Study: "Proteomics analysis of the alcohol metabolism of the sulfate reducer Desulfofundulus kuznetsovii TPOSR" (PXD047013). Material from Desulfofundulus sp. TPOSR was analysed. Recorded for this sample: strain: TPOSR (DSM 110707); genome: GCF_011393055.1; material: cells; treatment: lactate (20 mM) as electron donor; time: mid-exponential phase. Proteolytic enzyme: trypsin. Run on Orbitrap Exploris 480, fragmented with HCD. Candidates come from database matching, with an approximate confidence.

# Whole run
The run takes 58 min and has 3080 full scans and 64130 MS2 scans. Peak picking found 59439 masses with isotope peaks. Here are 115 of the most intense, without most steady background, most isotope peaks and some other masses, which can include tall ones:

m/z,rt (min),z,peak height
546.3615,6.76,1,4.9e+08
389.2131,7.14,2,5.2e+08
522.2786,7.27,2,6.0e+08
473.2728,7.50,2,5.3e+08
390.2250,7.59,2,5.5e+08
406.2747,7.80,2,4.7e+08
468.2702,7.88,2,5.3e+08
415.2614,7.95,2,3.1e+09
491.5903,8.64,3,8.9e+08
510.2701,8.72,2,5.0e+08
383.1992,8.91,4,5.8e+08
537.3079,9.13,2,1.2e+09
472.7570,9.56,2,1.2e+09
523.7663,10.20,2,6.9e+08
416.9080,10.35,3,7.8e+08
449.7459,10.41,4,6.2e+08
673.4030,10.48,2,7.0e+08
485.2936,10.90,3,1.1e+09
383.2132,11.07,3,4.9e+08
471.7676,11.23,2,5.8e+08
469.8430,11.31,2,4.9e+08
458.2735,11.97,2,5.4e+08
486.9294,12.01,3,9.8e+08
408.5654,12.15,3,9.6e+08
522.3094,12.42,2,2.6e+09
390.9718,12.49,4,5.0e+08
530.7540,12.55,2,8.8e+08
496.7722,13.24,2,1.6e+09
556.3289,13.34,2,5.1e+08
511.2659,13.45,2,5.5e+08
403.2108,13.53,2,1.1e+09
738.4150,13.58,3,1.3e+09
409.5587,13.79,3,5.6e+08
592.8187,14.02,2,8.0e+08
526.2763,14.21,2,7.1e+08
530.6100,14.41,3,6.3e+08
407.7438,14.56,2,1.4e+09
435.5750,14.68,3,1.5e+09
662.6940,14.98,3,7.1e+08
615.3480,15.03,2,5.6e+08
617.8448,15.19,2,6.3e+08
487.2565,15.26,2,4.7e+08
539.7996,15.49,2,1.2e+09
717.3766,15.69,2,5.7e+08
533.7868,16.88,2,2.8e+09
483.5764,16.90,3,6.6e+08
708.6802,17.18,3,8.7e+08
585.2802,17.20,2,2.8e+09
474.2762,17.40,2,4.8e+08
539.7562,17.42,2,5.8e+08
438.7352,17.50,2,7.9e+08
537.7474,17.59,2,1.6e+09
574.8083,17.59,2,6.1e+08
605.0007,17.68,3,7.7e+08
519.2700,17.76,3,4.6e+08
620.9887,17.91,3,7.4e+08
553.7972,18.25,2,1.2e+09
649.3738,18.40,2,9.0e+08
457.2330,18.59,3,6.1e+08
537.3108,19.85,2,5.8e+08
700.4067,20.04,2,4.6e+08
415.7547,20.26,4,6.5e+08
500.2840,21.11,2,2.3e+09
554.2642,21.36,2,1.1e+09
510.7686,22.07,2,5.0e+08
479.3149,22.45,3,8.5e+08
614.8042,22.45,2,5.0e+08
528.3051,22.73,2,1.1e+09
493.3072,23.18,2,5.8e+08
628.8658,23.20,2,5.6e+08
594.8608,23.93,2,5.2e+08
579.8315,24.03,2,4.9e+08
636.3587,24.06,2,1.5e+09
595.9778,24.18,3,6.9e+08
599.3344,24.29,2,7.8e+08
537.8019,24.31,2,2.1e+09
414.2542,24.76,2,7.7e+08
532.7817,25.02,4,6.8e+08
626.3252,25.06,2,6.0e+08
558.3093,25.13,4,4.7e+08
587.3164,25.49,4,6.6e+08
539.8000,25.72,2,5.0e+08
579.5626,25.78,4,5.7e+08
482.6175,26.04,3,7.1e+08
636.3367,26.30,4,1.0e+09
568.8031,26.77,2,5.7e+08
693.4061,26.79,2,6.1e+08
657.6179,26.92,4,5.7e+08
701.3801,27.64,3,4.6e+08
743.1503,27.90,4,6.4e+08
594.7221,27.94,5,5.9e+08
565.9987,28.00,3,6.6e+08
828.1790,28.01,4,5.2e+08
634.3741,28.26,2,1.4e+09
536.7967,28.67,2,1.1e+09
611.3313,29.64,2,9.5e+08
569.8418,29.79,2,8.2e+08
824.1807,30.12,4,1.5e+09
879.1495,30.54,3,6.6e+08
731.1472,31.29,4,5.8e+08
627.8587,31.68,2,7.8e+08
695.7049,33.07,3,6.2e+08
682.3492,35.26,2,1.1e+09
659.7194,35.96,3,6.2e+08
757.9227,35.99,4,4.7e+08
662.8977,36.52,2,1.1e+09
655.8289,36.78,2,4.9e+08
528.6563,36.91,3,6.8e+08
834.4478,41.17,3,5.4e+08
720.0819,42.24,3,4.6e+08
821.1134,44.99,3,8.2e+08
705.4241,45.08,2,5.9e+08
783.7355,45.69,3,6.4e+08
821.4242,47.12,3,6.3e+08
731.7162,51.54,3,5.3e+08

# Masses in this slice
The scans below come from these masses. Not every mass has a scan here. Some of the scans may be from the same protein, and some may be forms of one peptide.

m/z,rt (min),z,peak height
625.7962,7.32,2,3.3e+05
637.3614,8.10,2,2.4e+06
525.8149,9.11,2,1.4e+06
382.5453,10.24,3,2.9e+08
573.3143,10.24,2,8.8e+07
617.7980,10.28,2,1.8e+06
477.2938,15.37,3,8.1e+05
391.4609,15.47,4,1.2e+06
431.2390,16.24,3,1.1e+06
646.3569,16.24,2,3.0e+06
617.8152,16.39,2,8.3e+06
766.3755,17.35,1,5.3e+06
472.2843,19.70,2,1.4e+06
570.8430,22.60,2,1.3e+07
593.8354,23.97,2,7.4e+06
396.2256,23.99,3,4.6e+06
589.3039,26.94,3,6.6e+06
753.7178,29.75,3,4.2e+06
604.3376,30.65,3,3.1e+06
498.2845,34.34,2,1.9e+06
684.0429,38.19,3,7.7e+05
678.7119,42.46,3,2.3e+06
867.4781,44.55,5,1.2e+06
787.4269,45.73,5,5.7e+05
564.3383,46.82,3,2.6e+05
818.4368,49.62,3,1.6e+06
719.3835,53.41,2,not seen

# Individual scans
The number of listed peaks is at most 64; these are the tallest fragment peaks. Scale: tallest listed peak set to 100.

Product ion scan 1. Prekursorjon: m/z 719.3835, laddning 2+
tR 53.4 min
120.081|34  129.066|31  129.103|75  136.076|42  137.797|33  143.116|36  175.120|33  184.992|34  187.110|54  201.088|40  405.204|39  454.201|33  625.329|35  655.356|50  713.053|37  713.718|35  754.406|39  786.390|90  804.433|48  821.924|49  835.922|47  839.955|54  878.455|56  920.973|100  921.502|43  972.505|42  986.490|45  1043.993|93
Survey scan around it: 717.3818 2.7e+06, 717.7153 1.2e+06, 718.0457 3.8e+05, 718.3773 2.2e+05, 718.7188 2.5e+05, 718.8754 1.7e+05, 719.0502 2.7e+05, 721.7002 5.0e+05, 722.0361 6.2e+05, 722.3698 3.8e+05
Peak annotations: none made
Interpretation: not identified

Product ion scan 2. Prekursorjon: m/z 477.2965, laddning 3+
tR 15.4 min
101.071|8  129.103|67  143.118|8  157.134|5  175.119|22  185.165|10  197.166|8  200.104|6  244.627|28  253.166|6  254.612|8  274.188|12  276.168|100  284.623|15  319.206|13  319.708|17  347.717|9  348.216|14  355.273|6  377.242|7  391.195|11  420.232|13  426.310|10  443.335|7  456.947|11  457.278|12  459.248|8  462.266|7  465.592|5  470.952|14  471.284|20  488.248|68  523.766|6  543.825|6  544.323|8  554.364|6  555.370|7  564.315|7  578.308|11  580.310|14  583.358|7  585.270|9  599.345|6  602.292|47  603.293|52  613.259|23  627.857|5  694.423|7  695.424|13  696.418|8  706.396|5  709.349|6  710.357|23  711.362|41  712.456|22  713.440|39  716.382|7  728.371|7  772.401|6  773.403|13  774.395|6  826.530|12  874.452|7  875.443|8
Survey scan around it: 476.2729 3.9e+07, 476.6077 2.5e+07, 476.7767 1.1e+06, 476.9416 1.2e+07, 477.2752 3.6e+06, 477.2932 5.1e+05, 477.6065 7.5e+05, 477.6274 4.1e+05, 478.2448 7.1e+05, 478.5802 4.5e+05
Peak annotations: none made
Interpretation: unidentified
Part of the spectrum fits: KILAQTGINPDTR (3+, m/z 476.27): y1 175.12, y2 276.17, b3 355.27, y3 391.20, b4 426.31, y4 488.25, b5 554.36, y5 602.29

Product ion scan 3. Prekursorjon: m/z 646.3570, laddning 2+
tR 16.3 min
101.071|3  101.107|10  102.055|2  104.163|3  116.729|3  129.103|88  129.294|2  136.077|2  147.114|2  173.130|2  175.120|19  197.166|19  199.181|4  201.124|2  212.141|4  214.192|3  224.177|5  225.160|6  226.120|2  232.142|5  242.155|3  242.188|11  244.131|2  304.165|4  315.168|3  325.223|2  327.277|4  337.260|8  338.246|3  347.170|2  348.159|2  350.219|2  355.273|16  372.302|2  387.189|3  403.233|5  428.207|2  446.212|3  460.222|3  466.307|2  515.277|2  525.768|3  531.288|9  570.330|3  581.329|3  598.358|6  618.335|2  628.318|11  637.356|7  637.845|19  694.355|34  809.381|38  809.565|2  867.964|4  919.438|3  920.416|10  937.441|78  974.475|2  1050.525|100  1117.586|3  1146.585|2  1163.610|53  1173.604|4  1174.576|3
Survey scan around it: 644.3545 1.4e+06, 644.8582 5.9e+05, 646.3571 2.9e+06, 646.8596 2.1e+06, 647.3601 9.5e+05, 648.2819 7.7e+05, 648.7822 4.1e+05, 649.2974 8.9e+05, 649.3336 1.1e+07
Peak annotations:
175.12 → y1 +R
304.17 → y2 +E
403.23 → y3 +V
531.29 → y4 +Q
694.36 → y5 +Y
809.38 → y6 +D
937.44 → y7 +Q
1050.53 → y8 +I
525.77 → y8^2+
1163.61 → y9 +L
242.19 → b2 +KL
355.27 → b3 +I
598.36 → b5 +QD
1117.59 → b9
919.44 → y7-18
920.42 → y7-17
460.22 → y7-18^2+
1146.59 → y9-17
224.18 → b2-18
225.16 → b2-17
337.26 → b3-18
338.25 → b3-17
466.31 → b4-17
581.33 → b5-17
101.11 → a1
214.19 → a2
327.28 → a3
637.36 → parent-18^2+
637.85 → parent-17^2+
101.07 → imm(Q)
102.06 → imm(E)
136.08 → imm(Y)
Interpretation: KLIQDYQVER - very strong, 99%

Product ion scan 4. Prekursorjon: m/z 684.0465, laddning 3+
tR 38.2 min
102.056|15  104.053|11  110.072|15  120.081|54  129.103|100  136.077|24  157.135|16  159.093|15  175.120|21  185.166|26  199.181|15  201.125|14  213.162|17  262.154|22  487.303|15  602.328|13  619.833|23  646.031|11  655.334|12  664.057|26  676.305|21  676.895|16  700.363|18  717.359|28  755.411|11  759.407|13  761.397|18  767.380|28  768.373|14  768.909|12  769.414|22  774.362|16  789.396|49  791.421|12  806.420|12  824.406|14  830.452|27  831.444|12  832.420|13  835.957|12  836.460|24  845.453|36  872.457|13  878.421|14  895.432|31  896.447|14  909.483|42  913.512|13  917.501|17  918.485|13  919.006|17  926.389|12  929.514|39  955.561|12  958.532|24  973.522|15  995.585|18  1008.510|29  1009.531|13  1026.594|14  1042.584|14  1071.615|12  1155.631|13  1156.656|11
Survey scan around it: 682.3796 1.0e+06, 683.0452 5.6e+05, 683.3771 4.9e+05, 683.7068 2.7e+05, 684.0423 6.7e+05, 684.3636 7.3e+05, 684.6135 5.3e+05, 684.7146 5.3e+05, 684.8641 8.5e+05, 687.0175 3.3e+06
Peak annotations:
175.12 → y1 +R
262.15 → y2 +S
767.38 → y6
895.43 → y7 +Q
1008.51 → y8 +L
759.41 → b7
830.45 → b8 +A
929.51 → b9 +V
1042.58 → b10 +I
878.42 → y7-17
602.33 → y10-17^2+
199.18 → a2
104.05 → imm(M)
136.08 → imm(Y)
Interpretation: IIDKM[+15.9949]AAAVILQNYLDSR - strong, 90%

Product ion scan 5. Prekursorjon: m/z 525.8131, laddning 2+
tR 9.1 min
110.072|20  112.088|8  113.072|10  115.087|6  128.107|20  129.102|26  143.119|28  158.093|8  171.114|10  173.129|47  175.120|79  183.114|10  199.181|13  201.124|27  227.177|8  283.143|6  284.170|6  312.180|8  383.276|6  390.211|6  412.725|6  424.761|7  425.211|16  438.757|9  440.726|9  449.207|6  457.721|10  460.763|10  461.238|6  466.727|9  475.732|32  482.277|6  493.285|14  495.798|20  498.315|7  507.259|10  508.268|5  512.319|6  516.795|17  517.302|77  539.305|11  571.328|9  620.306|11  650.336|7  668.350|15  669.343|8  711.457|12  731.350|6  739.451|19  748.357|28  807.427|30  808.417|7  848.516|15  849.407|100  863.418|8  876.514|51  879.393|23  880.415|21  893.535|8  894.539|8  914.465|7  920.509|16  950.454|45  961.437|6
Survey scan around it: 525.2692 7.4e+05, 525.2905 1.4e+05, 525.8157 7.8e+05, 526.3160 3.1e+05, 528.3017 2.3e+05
Peak annotations:
175.12 → y1 +R
312.18 → y2 +H
539.31 → y4 +NL
668.35 → y5 +E
412.73 → y6^2+ +R
227.18 → b2 +II
383.28 → b3 +R
512.32 → b4 +E
739.45 → b6 +NL
876.51 → b7 +H
438.76 → b7^2+
158.09 → y1-17
650.34 → y5-18
807.43 → y6-17
920.51 → y7-17
460.76 → y7-17^2+
199.18 → a2
711.46 → a6
848.52 → a7
517.30 → parent-17^2+
110.07 → imm(H)
112.09 → imm(R-17)
Interpretation: IIRENLHR - very strong, 98%

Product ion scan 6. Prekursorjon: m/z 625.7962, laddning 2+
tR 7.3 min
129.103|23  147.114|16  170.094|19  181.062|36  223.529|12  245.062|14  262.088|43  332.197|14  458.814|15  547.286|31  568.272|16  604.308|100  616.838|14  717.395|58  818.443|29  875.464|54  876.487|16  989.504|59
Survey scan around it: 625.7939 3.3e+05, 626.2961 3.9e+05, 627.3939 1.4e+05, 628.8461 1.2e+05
Peak annotations:
147.11 → y1 +K
332.20 → y3 +GQ
547.29 → y5 +SQ
604.31 → y6 +G
717.40 → y7 +L
818.44 → y8 +T
875.46 → y9 +G
989.50 → y10 +N
262.09 → b2 +NM[+15.9949]
129.10 → y1-18
245.06 → b2-17
Interpretation: NM[+15.9949]NGTLGSQGQK - very strong, 99%

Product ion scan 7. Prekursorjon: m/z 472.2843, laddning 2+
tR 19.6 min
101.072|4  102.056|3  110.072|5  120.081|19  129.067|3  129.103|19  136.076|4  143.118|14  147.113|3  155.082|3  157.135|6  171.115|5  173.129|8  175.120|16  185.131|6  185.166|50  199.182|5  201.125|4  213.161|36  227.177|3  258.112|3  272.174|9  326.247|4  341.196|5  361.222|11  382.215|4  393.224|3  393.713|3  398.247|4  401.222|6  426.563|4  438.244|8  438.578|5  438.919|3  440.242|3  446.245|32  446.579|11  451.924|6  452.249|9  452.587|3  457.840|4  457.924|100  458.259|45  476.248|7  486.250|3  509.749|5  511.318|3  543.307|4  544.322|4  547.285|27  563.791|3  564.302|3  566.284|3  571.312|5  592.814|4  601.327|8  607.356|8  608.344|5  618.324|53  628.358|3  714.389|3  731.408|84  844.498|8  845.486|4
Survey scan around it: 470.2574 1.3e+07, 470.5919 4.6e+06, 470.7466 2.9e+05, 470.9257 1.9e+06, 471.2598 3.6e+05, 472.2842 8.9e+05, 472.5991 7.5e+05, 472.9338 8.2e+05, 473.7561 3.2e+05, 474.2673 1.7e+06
Peak annotations:
175.12 → y1 +R
361.22 → y3 +VS
476.25 → y4 +D
547.29 → y5 +A
618.32 → y6 +A
731.41 → y7 +L
844.50 → y8 +L
213.16 → b2 +VL
326.25 → b3 +L
714.39 → y7-17
185.17 → a2
157.14 → int(LA-28)
185.13 → int(LA)
199.18 → int(LL-28)
227.18 → int(LL)
258.11 → int(AAD)
Interpretation: VLLAADVSR - very strong, 99%

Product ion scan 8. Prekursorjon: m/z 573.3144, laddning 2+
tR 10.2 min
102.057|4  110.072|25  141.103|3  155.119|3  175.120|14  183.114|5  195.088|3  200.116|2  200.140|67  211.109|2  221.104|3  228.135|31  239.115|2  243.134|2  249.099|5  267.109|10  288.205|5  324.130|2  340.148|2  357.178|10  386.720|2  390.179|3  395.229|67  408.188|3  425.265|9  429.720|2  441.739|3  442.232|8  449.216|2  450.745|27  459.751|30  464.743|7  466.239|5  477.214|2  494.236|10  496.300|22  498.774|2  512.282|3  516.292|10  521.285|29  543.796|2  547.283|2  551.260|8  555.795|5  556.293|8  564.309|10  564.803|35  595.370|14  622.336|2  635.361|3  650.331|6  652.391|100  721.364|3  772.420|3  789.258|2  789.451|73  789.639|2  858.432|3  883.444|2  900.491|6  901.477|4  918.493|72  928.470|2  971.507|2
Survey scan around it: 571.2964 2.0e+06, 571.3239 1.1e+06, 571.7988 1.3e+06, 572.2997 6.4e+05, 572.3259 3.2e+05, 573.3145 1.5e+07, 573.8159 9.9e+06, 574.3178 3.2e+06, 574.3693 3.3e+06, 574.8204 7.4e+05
Peak annotations:
175.12 → y1 +R
288.21 → y2 +I
425.27 → y3 +H
496.30 → y4 +A
595.37 → y5 +V
652.39 → y6 +G
789.45 → y7 +H
395.23 → y7^2+
918.49 → y8 +E
459.75 → y8^2+
516.29 → y9^2+ +I
228.14 → b2 +NI
357.18 → b3 +E
494.24 → b4 +H
551.26 → b5 +G
650.33 → b6 +V
721.36 → b7 +A
858.43 → b8 +H
429.72 → b8^2+
971.51 → b9 +I
635.36 → y6-17
772.42 → y7-17
386.72 → y7-17^2+
900.49 → y8-18
450.75 → y8-18^2+
211.11 → b2-17
340.15 → b3-17
477.21 → b4-17
200.14 → a2
466.24 → a4
622.34 → a6
564.31 → parent-18^2+
564.80 → parent-17^2+
195.09 → int(HG)
239.12 → int(EH-28)
243.13 → int(IE)
249.10 → int(EH-18)
267.11 → int(EH)
324.13 → int(EHG)
110.07 → imm(H)
Interpretation: NIEHGVAHIR - very strong, 99%

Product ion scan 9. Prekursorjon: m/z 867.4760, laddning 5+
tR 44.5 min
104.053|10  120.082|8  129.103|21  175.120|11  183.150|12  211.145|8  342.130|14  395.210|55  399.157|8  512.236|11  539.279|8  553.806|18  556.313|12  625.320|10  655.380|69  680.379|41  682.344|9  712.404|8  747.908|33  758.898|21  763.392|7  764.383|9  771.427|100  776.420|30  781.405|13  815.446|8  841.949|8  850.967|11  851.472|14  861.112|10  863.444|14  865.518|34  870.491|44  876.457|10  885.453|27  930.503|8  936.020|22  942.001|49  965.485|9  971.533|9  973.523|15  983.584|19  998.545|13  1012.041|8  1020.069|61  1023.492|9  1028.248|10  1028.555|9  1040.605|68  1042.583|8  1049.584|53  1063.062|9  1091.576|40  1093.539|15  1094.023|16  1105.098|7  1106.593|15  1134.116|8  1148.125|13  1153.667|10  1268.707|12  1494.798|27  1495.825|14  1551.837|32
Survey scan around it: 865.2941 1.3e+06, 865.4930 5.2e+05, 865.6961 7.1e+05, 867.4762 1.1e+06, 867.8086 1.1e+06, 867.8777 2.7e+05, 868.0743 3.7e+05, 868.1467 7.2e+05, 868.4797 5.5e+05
Peak annotations:
175.12 → y1 +R
758.90 → y12^2+
815.45 → y13^2+ +L
850.97 → y14^2+ +A
936.02 → y16^2+ +GL
971.53 → y17^2+ +A
1020.07 → y18^2+ +P
680.38 → y18^3+
885.45 → b17^2+
942.00 → b18^2+ +I
998.55 → b19^2+ +I
1063.06 → b20^2+ +E
1091.58 → b21^2+ +G
1148.13 → b22^2+ +L
841.95 → y14-18^2+
876.46 → b17-18^2+
342.13 → int(PED)
104.05 → imm(M)
851.47 → y14^2+ isotope
Interpretation: MLRYLTAGESHGPALTAIIEGLPAGLALPEDYVNRQLARR - strong, 90%

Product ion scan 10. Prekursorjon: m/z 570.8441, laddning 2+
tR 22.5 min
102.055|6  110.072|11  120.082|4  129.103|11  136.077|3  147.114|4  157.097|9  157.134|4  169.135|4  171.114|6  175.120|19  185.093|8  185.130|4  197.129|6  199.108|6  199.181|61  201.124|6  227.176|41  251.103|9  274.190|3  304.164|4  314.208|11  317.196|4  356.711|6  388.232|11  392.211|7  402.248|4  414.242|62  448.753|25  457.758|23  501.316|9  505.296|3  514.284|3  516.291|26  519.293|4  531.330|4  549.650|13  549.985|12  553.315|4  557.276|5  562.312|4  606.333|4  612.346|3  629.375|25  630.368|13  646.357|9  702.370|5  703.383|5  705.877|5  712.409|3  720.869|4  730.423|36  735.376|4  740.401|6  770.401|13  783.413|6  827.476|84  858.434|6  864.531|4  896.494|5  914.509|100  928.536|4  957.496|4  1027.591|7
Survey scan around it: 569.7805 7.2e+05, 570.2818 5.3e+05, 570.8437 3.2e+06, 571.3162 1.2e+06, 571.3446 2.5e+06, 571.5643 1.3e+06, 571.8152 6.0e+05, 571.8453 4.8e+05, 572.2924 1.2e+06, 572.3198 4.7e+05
Peak annotations:
175.12 → y1 +R
274.19 → y2 +V
402.25 → y3 +Q
516.29 → y4 +N
629.38 → y5 +L
730.42 → y6 +T
827.48 → y7 +P
414.24 → y7^2+
914.51 → y8 +S
457.76 → y8^2+
1027.59 → y9 +L
227.18 → b2 +LL
314.21 → b3 +S
612.35 → y5-17
712.41 → y6-18
356.71 → y6-18^2+
896.49 → y8-18
448.75 → y8-18^2+
505.30 → y9-18^2+
199.18 → a2
157.10 → int(SP-28)
171.11 → int(PT-28)
185.09 → int(SP)
199.11 → int(PT)
201.12 → int(LS)
Interpretation: LLSPTLNQVR - very strong, 99%

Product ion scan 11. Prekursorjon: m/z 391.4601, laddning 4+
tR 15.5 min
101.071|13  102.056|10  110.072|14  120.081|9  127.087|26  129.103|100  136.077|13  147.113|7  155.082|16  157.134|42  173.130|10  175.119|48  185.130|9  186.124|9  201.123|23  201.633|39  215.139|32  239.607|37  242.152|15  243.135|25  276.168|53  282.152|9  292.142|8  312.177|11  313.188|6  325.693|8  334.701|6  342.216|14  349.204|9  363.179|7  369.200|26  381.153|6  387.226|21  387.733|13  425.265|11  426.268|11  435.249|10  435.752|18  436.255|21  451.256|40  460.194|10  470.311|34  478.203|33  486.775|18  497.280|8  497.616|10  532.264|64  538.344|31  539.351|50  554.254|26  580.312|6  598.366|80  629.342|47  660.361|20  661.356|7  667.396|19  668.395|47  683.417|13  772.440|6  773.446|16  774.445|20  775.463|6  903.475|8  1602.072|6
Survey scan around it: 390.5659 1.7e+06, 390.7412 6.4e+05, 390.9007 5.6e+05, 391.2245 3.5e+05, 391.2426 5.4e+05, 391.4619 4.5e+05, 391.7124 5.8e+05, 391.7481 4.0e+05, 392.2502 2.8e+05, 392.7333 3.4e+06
Peak annotations:
175.12 → y1 +R
312.18 → y2 +H
369.20 → y3 +G
532.26 → y4 +Y
660.36 → y5 +K
773.45 → y6 +L
387.23 → y6^2+
451.26 → y8^2+ +GA
486.78 → y9^2+ +A
155.08 → b2 +PG
292.14 → b3 +H
363.18 → b4 +A
478.20 → b5 +D
239.61 → b5^2+
903.48 → b10
460.19 → b5-18
127.09 → a2
242.15 → int(LAG)
313.19 → int(LAGA)
381.15 → int(GHAD)
110.07 → imm(H)
136.08 → imm(Y)
Interpretation: PGHADLAGALKYGHR - very strong, 99%

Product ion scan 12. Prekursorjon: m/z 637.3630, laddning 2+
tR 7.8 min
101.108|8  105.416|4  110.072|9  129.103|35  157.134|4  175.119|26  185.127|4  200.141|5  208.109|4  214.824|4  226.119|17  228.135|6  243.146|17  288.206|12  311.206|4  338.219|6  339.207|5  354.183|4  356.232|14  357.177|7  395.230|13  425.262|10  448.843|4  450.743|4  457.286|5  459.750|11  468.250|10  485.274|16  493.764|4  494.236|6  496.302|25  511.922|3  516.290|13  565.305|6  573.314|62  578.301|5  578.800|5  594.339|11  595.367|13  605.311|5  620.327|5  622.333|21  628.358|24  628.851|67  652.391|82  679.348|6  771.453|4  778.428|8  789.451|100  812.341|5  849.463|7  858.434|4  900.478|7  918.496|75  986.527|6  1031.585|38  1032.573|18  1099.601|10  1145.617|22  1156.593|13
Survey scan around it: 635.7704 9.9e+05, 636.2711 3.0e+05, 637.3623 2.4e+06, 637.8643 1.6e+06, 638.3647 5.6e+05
Relative to scan 8, this peptide measures about 128.10 Da heavier. Recurring here: scan 8's y4, y5, y6, y7, y7^2+, y8, y8^2+ and y9^2+. Shifted by that mass: scan 8's b2 to 356.23 (b3 here), b3 to 485.27 (b4 here), b4 to 622.33 (b5 here), b5 to 679.35 (b6 here), b6 to 778.43 (b7 here).
Peak annotations:
175.12 → y1 +R
288.21 → y2 +I
425.26 → y3 +H
496.30 → y4 +A
595.37 → y5 +V
652.39 → y6 +G
789.45 → y7 +H
395.23 → y7^2+
918.50 → y8 +E
459.75 → y8^2+
1031.59 → y9 +I
516.29 → y9^2+
1145.62 → y10 +N
573.31 → y10^2+
243.15 → b2 +KN
356.23 → b3 +I
485.27 → b4 +E
622.33 → b5 +H
679.35 → b6 +G
778.43 → b7 +V
849.46 → b8 +A
986.53 → b9 +H
493.76 → b9^2+
1099.60 → b10 +I
900.48 → y8-18
450.74 → y8-18^2+
226.12 → b2-17
338.22 → b3-18
339.21 → b3-17
468.25 → b4-17
605.31 → b5-17
101.11 → a1
594.34 → a5
628.36 → parent-18^2+
628.85 → parent-17^2+
200.14 → int(NI-28)
228.14 → int(NI)
357.18 → int(NIE)
494.24 → int(NIEH)
110.07 → imm(H)
Interpretation: KNIEHGVAHIR - very strong, 99%

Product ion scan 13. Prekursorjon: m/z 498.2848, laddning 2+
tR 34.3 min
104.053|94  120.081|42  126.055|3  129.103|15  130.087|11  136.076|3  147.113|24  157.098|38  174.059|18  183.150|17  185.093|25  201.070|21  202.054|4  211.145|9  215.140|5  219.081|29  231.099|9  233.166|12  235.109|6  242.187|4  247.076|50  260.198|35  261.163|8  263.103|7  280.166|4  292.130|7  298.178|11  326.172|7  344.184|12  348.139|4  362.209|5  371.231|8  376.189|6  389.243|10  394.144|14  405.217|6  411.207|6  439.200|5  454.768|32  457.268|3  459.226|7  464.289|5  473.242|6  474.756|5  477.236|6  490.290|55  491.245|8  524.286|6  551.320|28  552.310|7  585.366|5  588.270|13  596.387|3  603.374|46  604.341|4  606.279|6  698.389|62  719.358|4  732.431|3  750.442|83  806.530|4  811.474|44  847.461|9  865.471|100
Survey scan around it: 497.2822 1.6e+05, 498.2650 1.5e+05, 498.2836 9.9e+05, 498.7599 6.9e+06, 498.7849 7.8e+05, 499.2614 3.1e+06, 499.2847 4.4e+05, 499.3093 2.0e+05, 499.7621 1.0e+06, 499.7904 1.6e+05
Peak annotations:
147.11 → y1 +K
260.20 → y2 +I
464.29 → y4 +GF
551.32 → y5 +S
698.39 → y6 +F
811.47 → y7 +L
454.77 → y8^2+ +P
185.09 → b2 +SP
298.18 → b3 +L
129.10 → y1-18
130.09 → y1-17
242.19 → y2-18
280.17 → b3-18
157.10 → a2
292.13 → int(FSG)
405.22 → int(LFSG)
439.20 → int(FSGF)
120.08 → imm(F)
Interpretation: SPLFSGFIK - very strong, 99%
Probably mixed in: MDFLTELK (2+, m/z 498.76): b2 247.08, y3 389.24, b3 394.14, y4 490.29, y5 603.37, y6 750.44, y7 865.47

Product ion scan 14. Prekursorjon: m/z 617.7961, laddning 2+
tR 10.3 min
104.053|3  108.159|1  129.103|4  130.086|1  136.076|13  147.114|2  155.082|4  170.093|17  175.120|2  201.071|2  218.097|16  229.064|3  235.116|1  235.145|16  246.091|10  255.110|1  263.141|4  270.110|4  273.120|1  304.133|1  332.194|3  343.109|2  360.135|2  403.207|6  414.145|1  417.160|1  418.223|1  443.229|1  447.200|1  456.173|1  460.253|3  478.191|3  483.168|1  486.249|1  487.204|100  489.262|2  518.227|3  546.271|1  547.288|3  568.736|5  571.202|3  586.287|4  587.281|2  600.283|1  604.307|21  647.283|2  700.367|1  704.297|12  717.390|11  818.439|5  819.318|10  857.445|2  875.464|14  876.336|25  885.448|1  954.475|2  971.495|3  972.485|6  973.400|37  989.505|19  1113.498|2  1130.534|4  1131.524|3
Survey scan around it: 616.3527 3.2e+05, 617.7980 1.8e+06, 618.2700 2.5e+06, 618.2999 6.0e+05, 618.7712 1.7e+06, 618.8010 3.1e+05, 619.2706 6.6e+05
Relative to scan 6, the neutral mass is about 16.00 Da lighter. Shared peaks include scan 6's y1, y3, y5, y6, y7, y8, y9 and y10. Moved by the same mass: that scan's b2 to 246.09.
Peak annotations:
147.11 → y1 +K
332.19 → y3 +GQ
460.25 → y4 +Q
547.29 → y5 +S
604.31 → y6 +G
717.39 → y7 +L
818.44 → y8 +T
875.46 → y9 +G
989.51 → y10 +N
246.09 → b2 +NM
360.14 → b3 +N
417.16 → b4 +G
129.10 → y1-18
130.09 → y1-17
443.23 → y4-17
587.28 → y6-17
700.37 → y7-17
857.45 → y9-18
971.50 → y10-18
972.49 → y10-17
486.25 → y10-18^2+
229.06 → b2-17
343.11 → b3-17
218.10 → a2
255.11 → int(NGT-18)
273.12 → int(NGT)
104.05 → imm(M)
Interpretation: NMNGTLGSQGQK - very strong, 99%

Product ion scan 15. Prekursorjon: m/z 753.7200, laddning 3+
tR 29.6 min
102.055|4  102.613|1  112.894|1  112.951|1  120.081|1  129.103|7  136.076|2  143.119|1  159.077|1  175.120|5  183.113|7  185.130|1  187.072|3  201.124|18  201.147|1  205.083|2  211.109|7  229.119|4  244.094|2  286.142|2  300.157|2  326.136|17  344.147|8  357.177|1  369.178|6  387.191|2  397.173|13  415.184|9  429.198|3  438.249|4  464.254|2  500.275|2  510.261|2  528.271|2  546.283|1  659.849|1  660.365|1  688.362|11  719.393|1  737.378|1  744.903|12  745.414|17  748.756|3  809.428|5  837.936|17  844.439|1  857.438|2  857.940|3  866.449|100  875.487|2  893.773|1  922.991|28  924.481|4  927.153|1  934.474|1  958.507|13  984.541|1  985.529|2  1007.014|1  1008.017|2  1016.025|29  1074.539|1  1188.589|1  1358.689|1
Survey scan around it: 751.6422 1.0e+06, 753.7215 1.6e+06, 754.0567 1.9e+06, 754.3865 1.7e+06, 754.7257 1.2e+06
Peak annotations:
175.12 → y1 +R
719.39 → y6
875.49 → y7 +R
438.25 → y7^2+
546.28 → y9^2+ +TD
659.85 → y11^2+ +LN
688.36 → y12^2+ +G
744.90 → y13^2+ +I
809.43 → y14^2+ +E
837.94 → y15^2+ +G
866.45 → y16^2+ +G
922.99 → y17^2+ +L
958.51 → y18^2+ +A
1016.03 → y19^2+ +D
229.12 → b2 +EV
344.15 → b3 +D
415.18 → b4 +A
528.27 → b5 +L
1074.54 → y9-17
1188.59 → y10-17
1358.69 → y12-17
857.44 → y16-18^2+
857.94 → y16-17^2+
1007.01 → y19-18^2+
211.11 → b2-18
326.14 → b3-18
397.17 → b4-18
510.26 → b5-18
102.06 → a1
201.12 → a2
387.19 → a4
500.28 → a5
159.08 → int(DA-28)
185.13 → int(AL)
187.07 → int(DA)
244.09 → int(GGE)
286.14 → int(VDA)
300.16 → int(DAL)
357.18 → int(DALG)
Interpretation: EVDALGGEIGLNTDRTAIQMR - very strong, 99%

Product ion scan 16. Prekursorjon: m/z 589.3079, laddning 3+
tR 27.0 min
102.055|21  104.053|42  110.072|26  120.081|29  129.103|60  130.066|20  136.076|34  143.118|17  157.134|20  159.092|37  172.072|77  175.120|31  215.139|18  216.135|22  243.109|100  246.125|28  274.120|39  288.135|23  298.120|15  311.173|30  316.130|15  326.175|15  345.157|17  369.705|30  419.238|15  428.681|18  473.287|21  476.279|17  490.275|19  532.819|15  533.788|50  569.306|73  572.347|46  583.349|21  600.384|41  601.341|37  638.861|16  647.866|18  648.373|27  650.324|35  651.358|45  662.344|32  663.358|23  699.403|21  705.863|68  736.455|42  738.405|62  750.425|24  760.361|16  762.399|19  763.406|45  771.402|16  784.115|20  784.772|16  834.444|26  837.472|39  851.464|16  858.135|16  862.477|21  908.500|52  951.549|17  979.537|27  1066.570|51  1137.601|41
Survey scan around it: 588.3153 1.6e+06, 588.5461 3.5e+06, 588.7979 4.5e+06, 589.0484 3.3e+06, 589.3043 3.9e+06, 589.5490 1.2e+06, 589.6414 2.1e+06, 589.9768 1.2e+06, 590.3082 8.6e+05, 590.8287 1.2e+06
Peak annotations:
175.12 → y1 +R
651.36 → y6
750.43 → y7 +V
851.46 → y8 +T
908.50 → y9 +G
979.54 → y10 +A
490.28 → y10^2+
1066.57 → y11 +S
533.79 → y11^2+
1137.60 → y12 +A
569.31 → y12^2+
662.34 → y13^2+ +W
705.86 → y14^2+ +S
762.40 → y15^2+ +I
172.07 → b2 +GN
243.11 → b3 +A
834.44 → y8-17
246.13 → int(SW-28)
274.12 → int(SW)
345.16 → int(SWA)
120.08 → imm(F)
159.09 → imm(W)
Interpretation: GNAISWASAGTVGFKGSR - very strong, 99%

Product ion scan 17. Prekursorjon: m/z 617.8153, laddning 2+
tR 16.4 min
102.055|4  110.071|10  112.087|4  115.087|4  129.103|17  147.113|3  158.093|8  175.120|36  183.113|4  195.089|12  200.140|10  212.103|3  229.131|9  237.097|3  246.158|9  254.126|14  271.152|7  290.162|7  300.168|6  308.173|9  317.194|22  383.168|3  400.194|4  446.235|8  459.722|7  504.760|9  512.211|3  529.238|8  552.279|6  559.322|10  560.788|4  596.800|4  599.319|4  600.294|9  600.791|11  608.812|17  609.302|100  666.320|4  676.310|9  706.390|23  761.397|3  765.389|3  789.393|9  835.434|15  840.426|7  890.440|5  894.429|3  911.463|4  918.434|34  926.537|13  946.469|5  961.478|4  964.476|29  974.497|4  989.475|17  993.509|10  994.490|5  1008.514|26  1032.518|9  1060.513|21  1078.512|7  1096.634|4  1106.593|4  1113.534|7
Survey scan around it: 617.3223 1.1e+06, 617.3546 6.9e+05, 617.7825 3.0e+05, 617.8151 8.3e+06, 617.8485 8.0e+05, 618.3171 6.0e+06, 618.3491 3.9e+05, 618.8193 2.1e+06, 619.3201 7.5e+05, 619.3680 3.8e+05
Peak annotations:
175.12 → y1 +R
246.16 → y2 +A
317.19 → y3 +A
446.24 → y4 +E
559.32 → y5 +L
706.39 → y6 +F
835.43 → y7 +E
964.48 → y8 +E
560.79 → y9^2+ +R
271.15 → b2 +NR
400.19 → b3 +E
529.24 → b4 +E
676.31 → b5 +F
789.39 → b6 +L
918.43 → b7 +E
459.72 → b7^2+
989.48 → b8 +A
1060.51 → b9 +A
158.09 → y1-17
229.13 → y2-17
300.17 → y3-17
946.47 → y8-18
552.28 → y9-17^2+
254.13 → b2-17
383.17 → b3-17
512.21 → b4-17
761.40 → a6
890.44 → a7
961.48 → a8
1032.52 → a9
608.81 → parent-18^2+
609.30 → parent-17^2+
102.06 → imm(E)
112.09 → imm(R-17)
Interpretation: NREEFLEAAR - very strong, 99%

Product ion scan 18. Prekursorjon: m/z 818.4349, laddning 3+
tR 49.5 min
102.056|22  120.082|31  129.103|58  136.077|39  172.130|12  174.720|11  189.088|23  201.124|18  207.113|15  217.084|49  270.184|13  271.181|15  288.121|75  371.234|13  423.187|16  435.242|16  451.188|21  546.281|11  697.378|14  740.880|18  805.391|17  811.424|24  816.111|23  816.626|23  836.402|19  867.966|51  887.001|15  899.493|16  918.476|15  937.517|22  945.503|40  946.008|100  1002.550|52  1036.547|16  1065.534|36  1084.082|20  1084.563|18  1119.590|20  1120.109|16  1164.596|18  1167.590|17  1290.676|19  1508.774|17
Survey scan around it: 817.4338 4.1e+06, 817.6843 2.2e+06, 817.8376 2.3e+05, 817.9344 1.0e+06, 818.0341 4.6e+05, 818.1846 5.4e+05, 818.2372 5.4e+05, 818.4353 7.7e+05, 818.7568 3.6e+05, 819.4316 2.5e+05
Peak annotations:
435.24 → y3 +PYR
836.40 → y7
1065.53 → y9 +TK
1164.60 → y10 +V
217.08 → b2 +SE
288.12 → b3 +A
451.19 → b4 +Y
945.50 → b18^2+
546.28 → y4-18
189.09 → a2
423.19 → a4
270.18 → int(IGV)
102.06 → imm(E)
136.08 → imm(Y)
Interpretation: SEAYIGVLIDDLVTKGTNEPYR - strong, 90%

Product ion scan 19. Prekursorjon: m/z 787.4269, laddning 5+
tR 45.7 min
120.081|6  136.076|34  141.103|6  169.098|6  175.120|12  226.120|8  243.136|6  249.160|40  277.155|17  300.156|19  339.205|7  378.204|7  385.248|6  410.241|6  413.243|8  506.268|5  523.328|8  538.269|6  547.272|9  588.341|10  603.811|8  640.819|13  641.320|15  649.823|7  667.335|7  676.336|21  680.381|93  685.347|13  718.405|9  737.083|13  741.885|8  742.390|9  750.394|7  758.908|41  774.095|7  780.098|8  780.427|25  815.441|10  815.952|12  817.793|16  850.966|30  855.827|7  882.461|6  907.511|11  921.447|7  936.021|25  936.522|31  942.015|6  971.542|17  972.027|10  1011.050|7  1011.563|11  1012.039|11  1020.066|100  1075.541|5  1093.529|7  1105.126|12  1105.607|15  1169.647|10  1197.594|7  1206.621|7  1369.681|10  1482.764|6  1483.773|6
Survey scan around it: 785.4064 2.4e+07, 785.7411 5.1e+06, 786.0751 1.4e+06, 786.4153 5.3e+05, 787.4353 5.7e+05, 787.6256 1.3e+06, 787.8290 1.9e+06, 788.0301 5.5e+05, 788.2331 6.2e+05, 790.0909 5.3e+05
Relative to scan 9, this peptide measures about 400.25 Da lighter. Shared peaks include scan 9's y1, y12^2+, y13^2+, y14^2+, y16^2+, y17^2+, y18^2+ and y18^3+. Moved by the same mass, divided by the ion's charge: scan 9's b17^2+ to 685.35 (b14^2+ here), b18^2+ to 741.89 (b15^2+ here).
Peak annotations:
175.12 → y1 +R
588.34 → y9^2+
758.91 → y12^2+ +PED
815.44 → y13^2+ +L
850.97 → y14^2+ +A
907.51 → y15^2+ +L
936.02 → y16^2+ +G
971.54 → y17^2+ +A
1020.07 → y18^2+ +P
680.38 → y18^3+
1105.13 → y20^2+ +GL
737.08 → y20^3+
1169.65 → y21^2+ +E
780.10 → y21^3+
817.79 → y22^3+ +I
277.16 → b2 +YL
378.20 → b3 +T
506.27 → b5 +AG
1197.59 → b12
649.82 → b13^2+ +T
1369.68 → b14 +A
685.35 → b14^2+
1482.76 → b15 +I
741.89 → b15^2+
750.39 → y12-17^2+
1011.05 → y18-18^2+
1011.56 → y18-17^2+
640.82 → b13-18^2+
676.34 → b14-18^2+
882.46 → b18-18^2+
249.16 → a2
141.10 → int(PA-28)
169.10 → int(PA)
226.12 → int(GPA)
243.14 → int(IE)
300.16 → int(IEG)
339.21 → int(GPAL)
410.24 → int(PAGLA)
413.24 → int(IIEG)
523.33 → int(PAGLAL)
136.08 → imm(Y)
641.32 → b13-18^2+ isotope
742.39 → b15^2+ isotope
936.52 → y16^2+ isotope
1483.77 → b15 isotope
Interpretation: YLTAGESHGPALTAIIEGLPAGLALPEDYVNRQLARR - very strong, 99%

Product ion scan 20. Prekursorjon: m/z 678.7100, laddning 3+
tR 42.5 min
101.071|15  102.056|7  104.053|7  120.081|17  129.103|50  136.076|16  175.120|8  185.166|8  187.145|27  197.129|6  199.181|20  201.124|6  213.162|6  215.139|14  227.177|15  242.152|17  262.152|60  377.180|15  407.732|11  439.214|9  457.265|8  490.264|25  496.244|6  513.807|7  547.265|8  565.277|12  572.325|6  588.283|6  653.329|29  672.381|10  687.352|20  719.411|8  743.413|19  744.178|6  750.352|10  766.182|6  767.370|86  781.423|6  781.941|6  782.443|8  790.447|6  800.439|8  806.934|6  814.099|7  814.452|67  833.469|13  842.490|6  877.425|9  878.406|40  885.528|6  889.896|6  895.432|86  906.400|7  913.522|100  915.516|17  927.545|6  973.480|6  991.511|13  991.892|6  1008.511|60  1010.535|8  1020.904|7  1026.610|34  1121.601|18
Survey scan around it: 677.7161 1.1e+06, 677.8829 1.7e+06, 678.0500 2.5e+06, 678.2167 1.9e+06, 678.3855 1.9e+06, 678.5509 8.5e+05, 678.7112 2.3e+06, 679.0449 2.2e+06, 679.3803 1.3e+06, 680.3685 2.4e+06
Compared with scan 4, this peptide measures about 16.01 Da lighter. Shared peaks include scan 4's y1, y2, y6, y7 and y8. Shifted by that mass: that scan's b7 to 743.41, b8 to 814.45, b9 to 913.52.
Peak annotations:
175.12 → y1 +R
262.15 → y2 +S
377.18 → y3 +D
490.26 → y4 +L
653.33 → y5 +Y
767.37 → y6 +N
895.43 → y7 +Q
1008.51 → y8 +L
1121.60 → y9 +I
227.18 → b2 +II
672.38 → b6
743.41 → b7 +A
814.45 → b8 +A
407.73 → b8^2+
913.52 → b9 +V
457.27 → b9^2+
1026.61 → b10 +I
513.81 → b10^2+
750.35 → y6-17
877.43 → y7-18
878.41 → y7-17
439.21 → y7-18^2+
496.24 → y8-17^2+
199.18 → a2
885.53 → a9
185.17 → int(VI-28)
213.16 → int(VI)
242.15 → int(LQ)
101.07 → imm(Q)
104.05 → imm(M)
136.08 → imm(Y)
Interpretation: IIDKMAAAVILQNYLDSR - very strong, 99%

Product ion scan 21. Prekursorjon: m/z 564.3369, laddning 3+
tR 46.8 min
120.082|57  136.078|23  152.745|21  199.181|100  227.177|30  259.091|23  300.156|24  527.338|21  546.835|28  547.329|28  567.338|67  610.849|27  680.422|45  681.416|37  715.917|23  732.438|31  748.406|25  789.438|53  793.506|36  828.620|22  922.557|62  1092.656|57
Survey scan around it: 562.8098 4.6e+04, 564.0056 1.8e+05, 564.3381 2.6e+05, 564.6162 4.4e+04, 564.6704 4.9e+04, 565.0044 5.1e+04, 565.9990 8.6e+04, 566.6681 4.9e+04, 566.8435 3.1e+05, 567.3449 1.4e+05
Peak annotations:
567.34 → y5
680.42 → y6 +I
793.51 → y7 +I
922.56 → y8 +E
1092.66 → y10 +GI
546.84 → y10^2+
227.18 → b2 +LL
199.18 → a2
300.16 → int(ELG)
Interpretation: LLEELGIEIIGHVVR as its M+1 isotope - strong, 90%

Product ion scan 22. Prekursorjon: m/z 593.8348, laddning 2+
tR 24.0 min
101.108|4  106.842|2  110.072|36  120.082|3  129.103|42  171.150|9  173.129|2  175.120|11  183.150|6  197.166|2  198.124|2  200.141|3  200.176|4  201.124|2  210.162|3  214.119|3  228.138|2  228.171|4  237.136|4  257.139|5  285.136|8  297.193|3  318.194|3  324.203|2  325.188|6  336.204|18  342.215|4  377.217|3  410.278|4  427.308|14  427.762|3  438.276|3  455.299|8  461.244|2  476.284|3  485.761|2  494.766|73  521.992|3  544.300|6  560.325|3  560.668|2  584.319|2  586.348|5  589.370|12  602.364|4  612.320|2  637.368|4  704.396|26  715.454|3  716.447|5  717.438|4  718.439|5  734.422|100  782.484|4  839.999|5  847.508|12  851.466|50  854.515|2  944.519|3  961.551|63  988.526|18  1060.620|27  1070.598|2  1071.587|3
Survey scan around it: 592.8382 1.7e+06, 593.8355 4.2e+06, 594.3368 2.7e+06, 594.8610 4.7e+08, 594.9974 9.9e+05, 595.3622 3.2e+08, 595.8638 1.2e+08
Peak annotations:
175.12 → y1 +R
377.22 → y3 +TT
476.28 → y4 +V
589.37 → y5 +L
704.40 → y6 +D
851.47 → y7 +F
988.53 → y8 +H
494.77 → y8^2+
544.30 → y9^2+ +V
336.20 → b3 +VVH
485.76 → y8-18^2+
318.19 → b3-18
171.15 → a2
173.13 → int(VT-28)
201.12 → int(VT)
237.14 → int(VH)
257.14 → int(HF-28)
285.14 → int(HF)
110.07 → imm(H)
120.08 → imm(F)
Interpretation: VVHFDLVTTR - very strong, 99%

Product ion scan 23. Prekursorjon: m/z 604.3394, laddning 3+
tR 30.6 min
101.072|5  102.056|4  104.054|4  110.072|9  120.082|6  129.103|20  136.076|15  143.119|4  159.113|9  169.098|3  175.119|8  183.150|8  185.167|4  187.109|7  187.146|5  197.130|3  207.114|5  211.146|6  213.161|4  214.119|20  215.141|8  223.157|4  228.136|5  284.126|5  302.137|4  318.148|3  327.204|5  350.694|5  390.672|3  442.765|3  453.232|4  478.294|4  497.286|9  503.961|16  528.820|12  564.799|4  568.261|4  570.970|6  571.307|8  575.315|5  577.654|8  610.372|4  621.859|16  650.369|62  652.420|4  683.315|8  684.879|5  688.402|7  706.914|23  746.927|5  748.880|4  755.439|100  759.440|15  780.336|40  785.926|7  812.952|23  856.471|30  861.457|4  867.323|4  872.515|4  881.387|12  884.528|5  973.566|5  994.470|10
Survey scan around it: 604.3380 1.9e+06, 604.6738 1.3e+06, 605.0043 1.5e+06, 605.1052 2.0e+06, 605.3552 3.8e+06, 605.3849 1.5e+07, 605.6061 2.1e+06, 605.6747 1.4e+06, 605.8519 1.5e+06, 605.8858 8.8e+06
Peak annotations:
175.12 → y1 +R
478.29 → y9^2+
528.82 → y10^2+ +T
621.86 → y11^2+ +W
650.37 → y12^2+ +G
706.91 → y13^2+ +L
755.44 → y14^2+ +P
503.96 → y14^3+
812.95 → y15^2+ +D
856.47 → y16^2+ +S
187.11 → b2 +VS
302.14 → b3 +D
746.93 → y14-17^2+
169.10 → b2-18
284.13 → b3-18
159.11 → a2
183.15 → int(PL-28)
185.17 → int(VI-28)
211.15 → int(PL)
213.16 → int(VI)
214.12 → int(GVG)
101.07 → imm(Q)
Interpretation: VSDPLGWTAQGVGVIRR - very strong, 99%

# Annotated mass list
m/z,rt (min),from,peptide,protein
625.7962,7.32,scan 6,NM[+15.9949]NGTLGSQGQK,Putative pre-16S rRNA nuclease (A0A1M6ICR1)
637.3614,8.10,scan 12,KNIEHGVAHIR,a variant or close relative of rpsK
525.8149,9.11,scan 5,IIRENLHR,mnmG
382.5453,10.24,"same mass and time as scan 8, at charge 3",NIEHGVAHIR,a variant or close relative of rpsK
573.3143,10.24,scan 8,NIEHGVAHIR,a variant or close relative of rpsK
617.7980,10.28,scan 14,NMNGTLGSQGQK,Putative pre-16S rRNA nuclease (A0A1M6ICR1)
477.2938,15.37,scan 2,unlabelled,-
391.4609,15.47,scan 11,PGHADLAGALKYGHR,aroC
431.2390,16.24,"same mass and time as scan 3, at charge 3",KLIQDYQVER,Putative pre-16S rRNA nuclease (A0A1M6ICR1)
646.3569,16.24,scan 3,KLIQDYQVER,Putative pre-16S rRNA nuclease (A0A1M6ICR1)
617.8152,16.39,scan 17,NREEFLEAAR,Ppx/GppA phosphatase (A0A1M6DY34)
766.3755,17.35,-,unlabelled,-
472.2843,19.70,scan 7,VLLAADVSR,Putative pre-16S rRNA nuclease (A0A1M6ICR1)
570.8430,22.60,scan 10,LLSPTLNQVR,Ppx/GppA phosphatase (A0A1M6DY34)
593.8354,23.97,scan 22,VVHFDLVTTR,Ppx/GppA phosphatase (A0A1M6DY34)
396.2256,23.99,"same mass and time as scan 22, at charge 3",VVHFDLVTTR,Ppx/GppA phosphatase (A0A1M6DY34)
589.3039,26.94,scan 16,GNAISWASAGTVGFKGSR,rpsK
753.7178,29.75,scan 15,EVDALGGEIGLNTDRTAIQMR,mnmG
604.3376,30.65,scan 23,VSDPLGWTAQGVGVIRR,Putative pre-16S rRNA nuclease (A0A1M6ICR1)
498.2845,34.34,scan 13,SPLFSGFIK,mnmG
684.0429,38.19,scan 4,IIDKM[+15.9949]AAAVILQNYLDSR,Putative pre-16S rRNA nuclease (A0A1M6ICR1)
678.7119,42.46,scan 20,IIDKMAAAVILQNYLDSR,Putative pre-16S rRNA nuclease (A0A1M6ICR1)
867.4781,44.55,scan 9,MLRYLTAGESHGPALTAIIEGLPAGLALPEDYVNRQLARR,aroC
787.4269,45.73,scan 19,YLTAGESHGPALTAIIEGLPAGLALPEDYVNRQLARR,aroC
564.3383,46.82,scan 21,LLEELGIEIIGHVVR as its M+1 isotope,aroC
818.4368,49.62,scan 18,SEAYIGVLIDDLVTKGTNEPYR,mnmG
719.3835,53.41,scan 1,unlabelled,-

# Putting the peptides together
- Scans 3, 4, 6, 7, 14, 20 and 23: 5 peptides of Putative pre-16S rRNA nuclease (SAMN02745219_02279, A0A1M6ICR1, Desulfofundulus thermosubterraneus). These scans cover residues 19-35, 48-57, 65-76, 107-115 and 121-138 of its 147 residues.
- Scans 5, 13, 15 and 18: 4 peptides of tRNA uridine 5-carboxymethylaminomethyl modification enzyme MnmG (mnmG, A0A1M6D2K8, Desulfofundulus thermosubterraneus). These scans cover residues 63-83, 254-270 and 406-427 of its 636 residues.
- Scans 8, 12 and 16: 3 peptides of Small ribosomal subunit protein uS11 (rpsK, A0A6N7IMV1, Desulfofundulus thermobenzoicus) or of its close relatives.
- Scans 9, 11, 19 and 21: 4 peptides of Chorismate synthase (aroC, A0A1M6GF16, Desulfofundulus thermosubterraneus). These scans cover residues 1-40, 107-121 and 148-162 of its 449 residues.
- Scans 10, 17 and 22: 3 peptides of Ppx/GppA phosphatase (SAMN02745219_01042, A0A1M6DY34, Desulfofundulus thermosubterraneus). These scans cover residues 37-46, 96-105 and 183-192 of its 310 residues.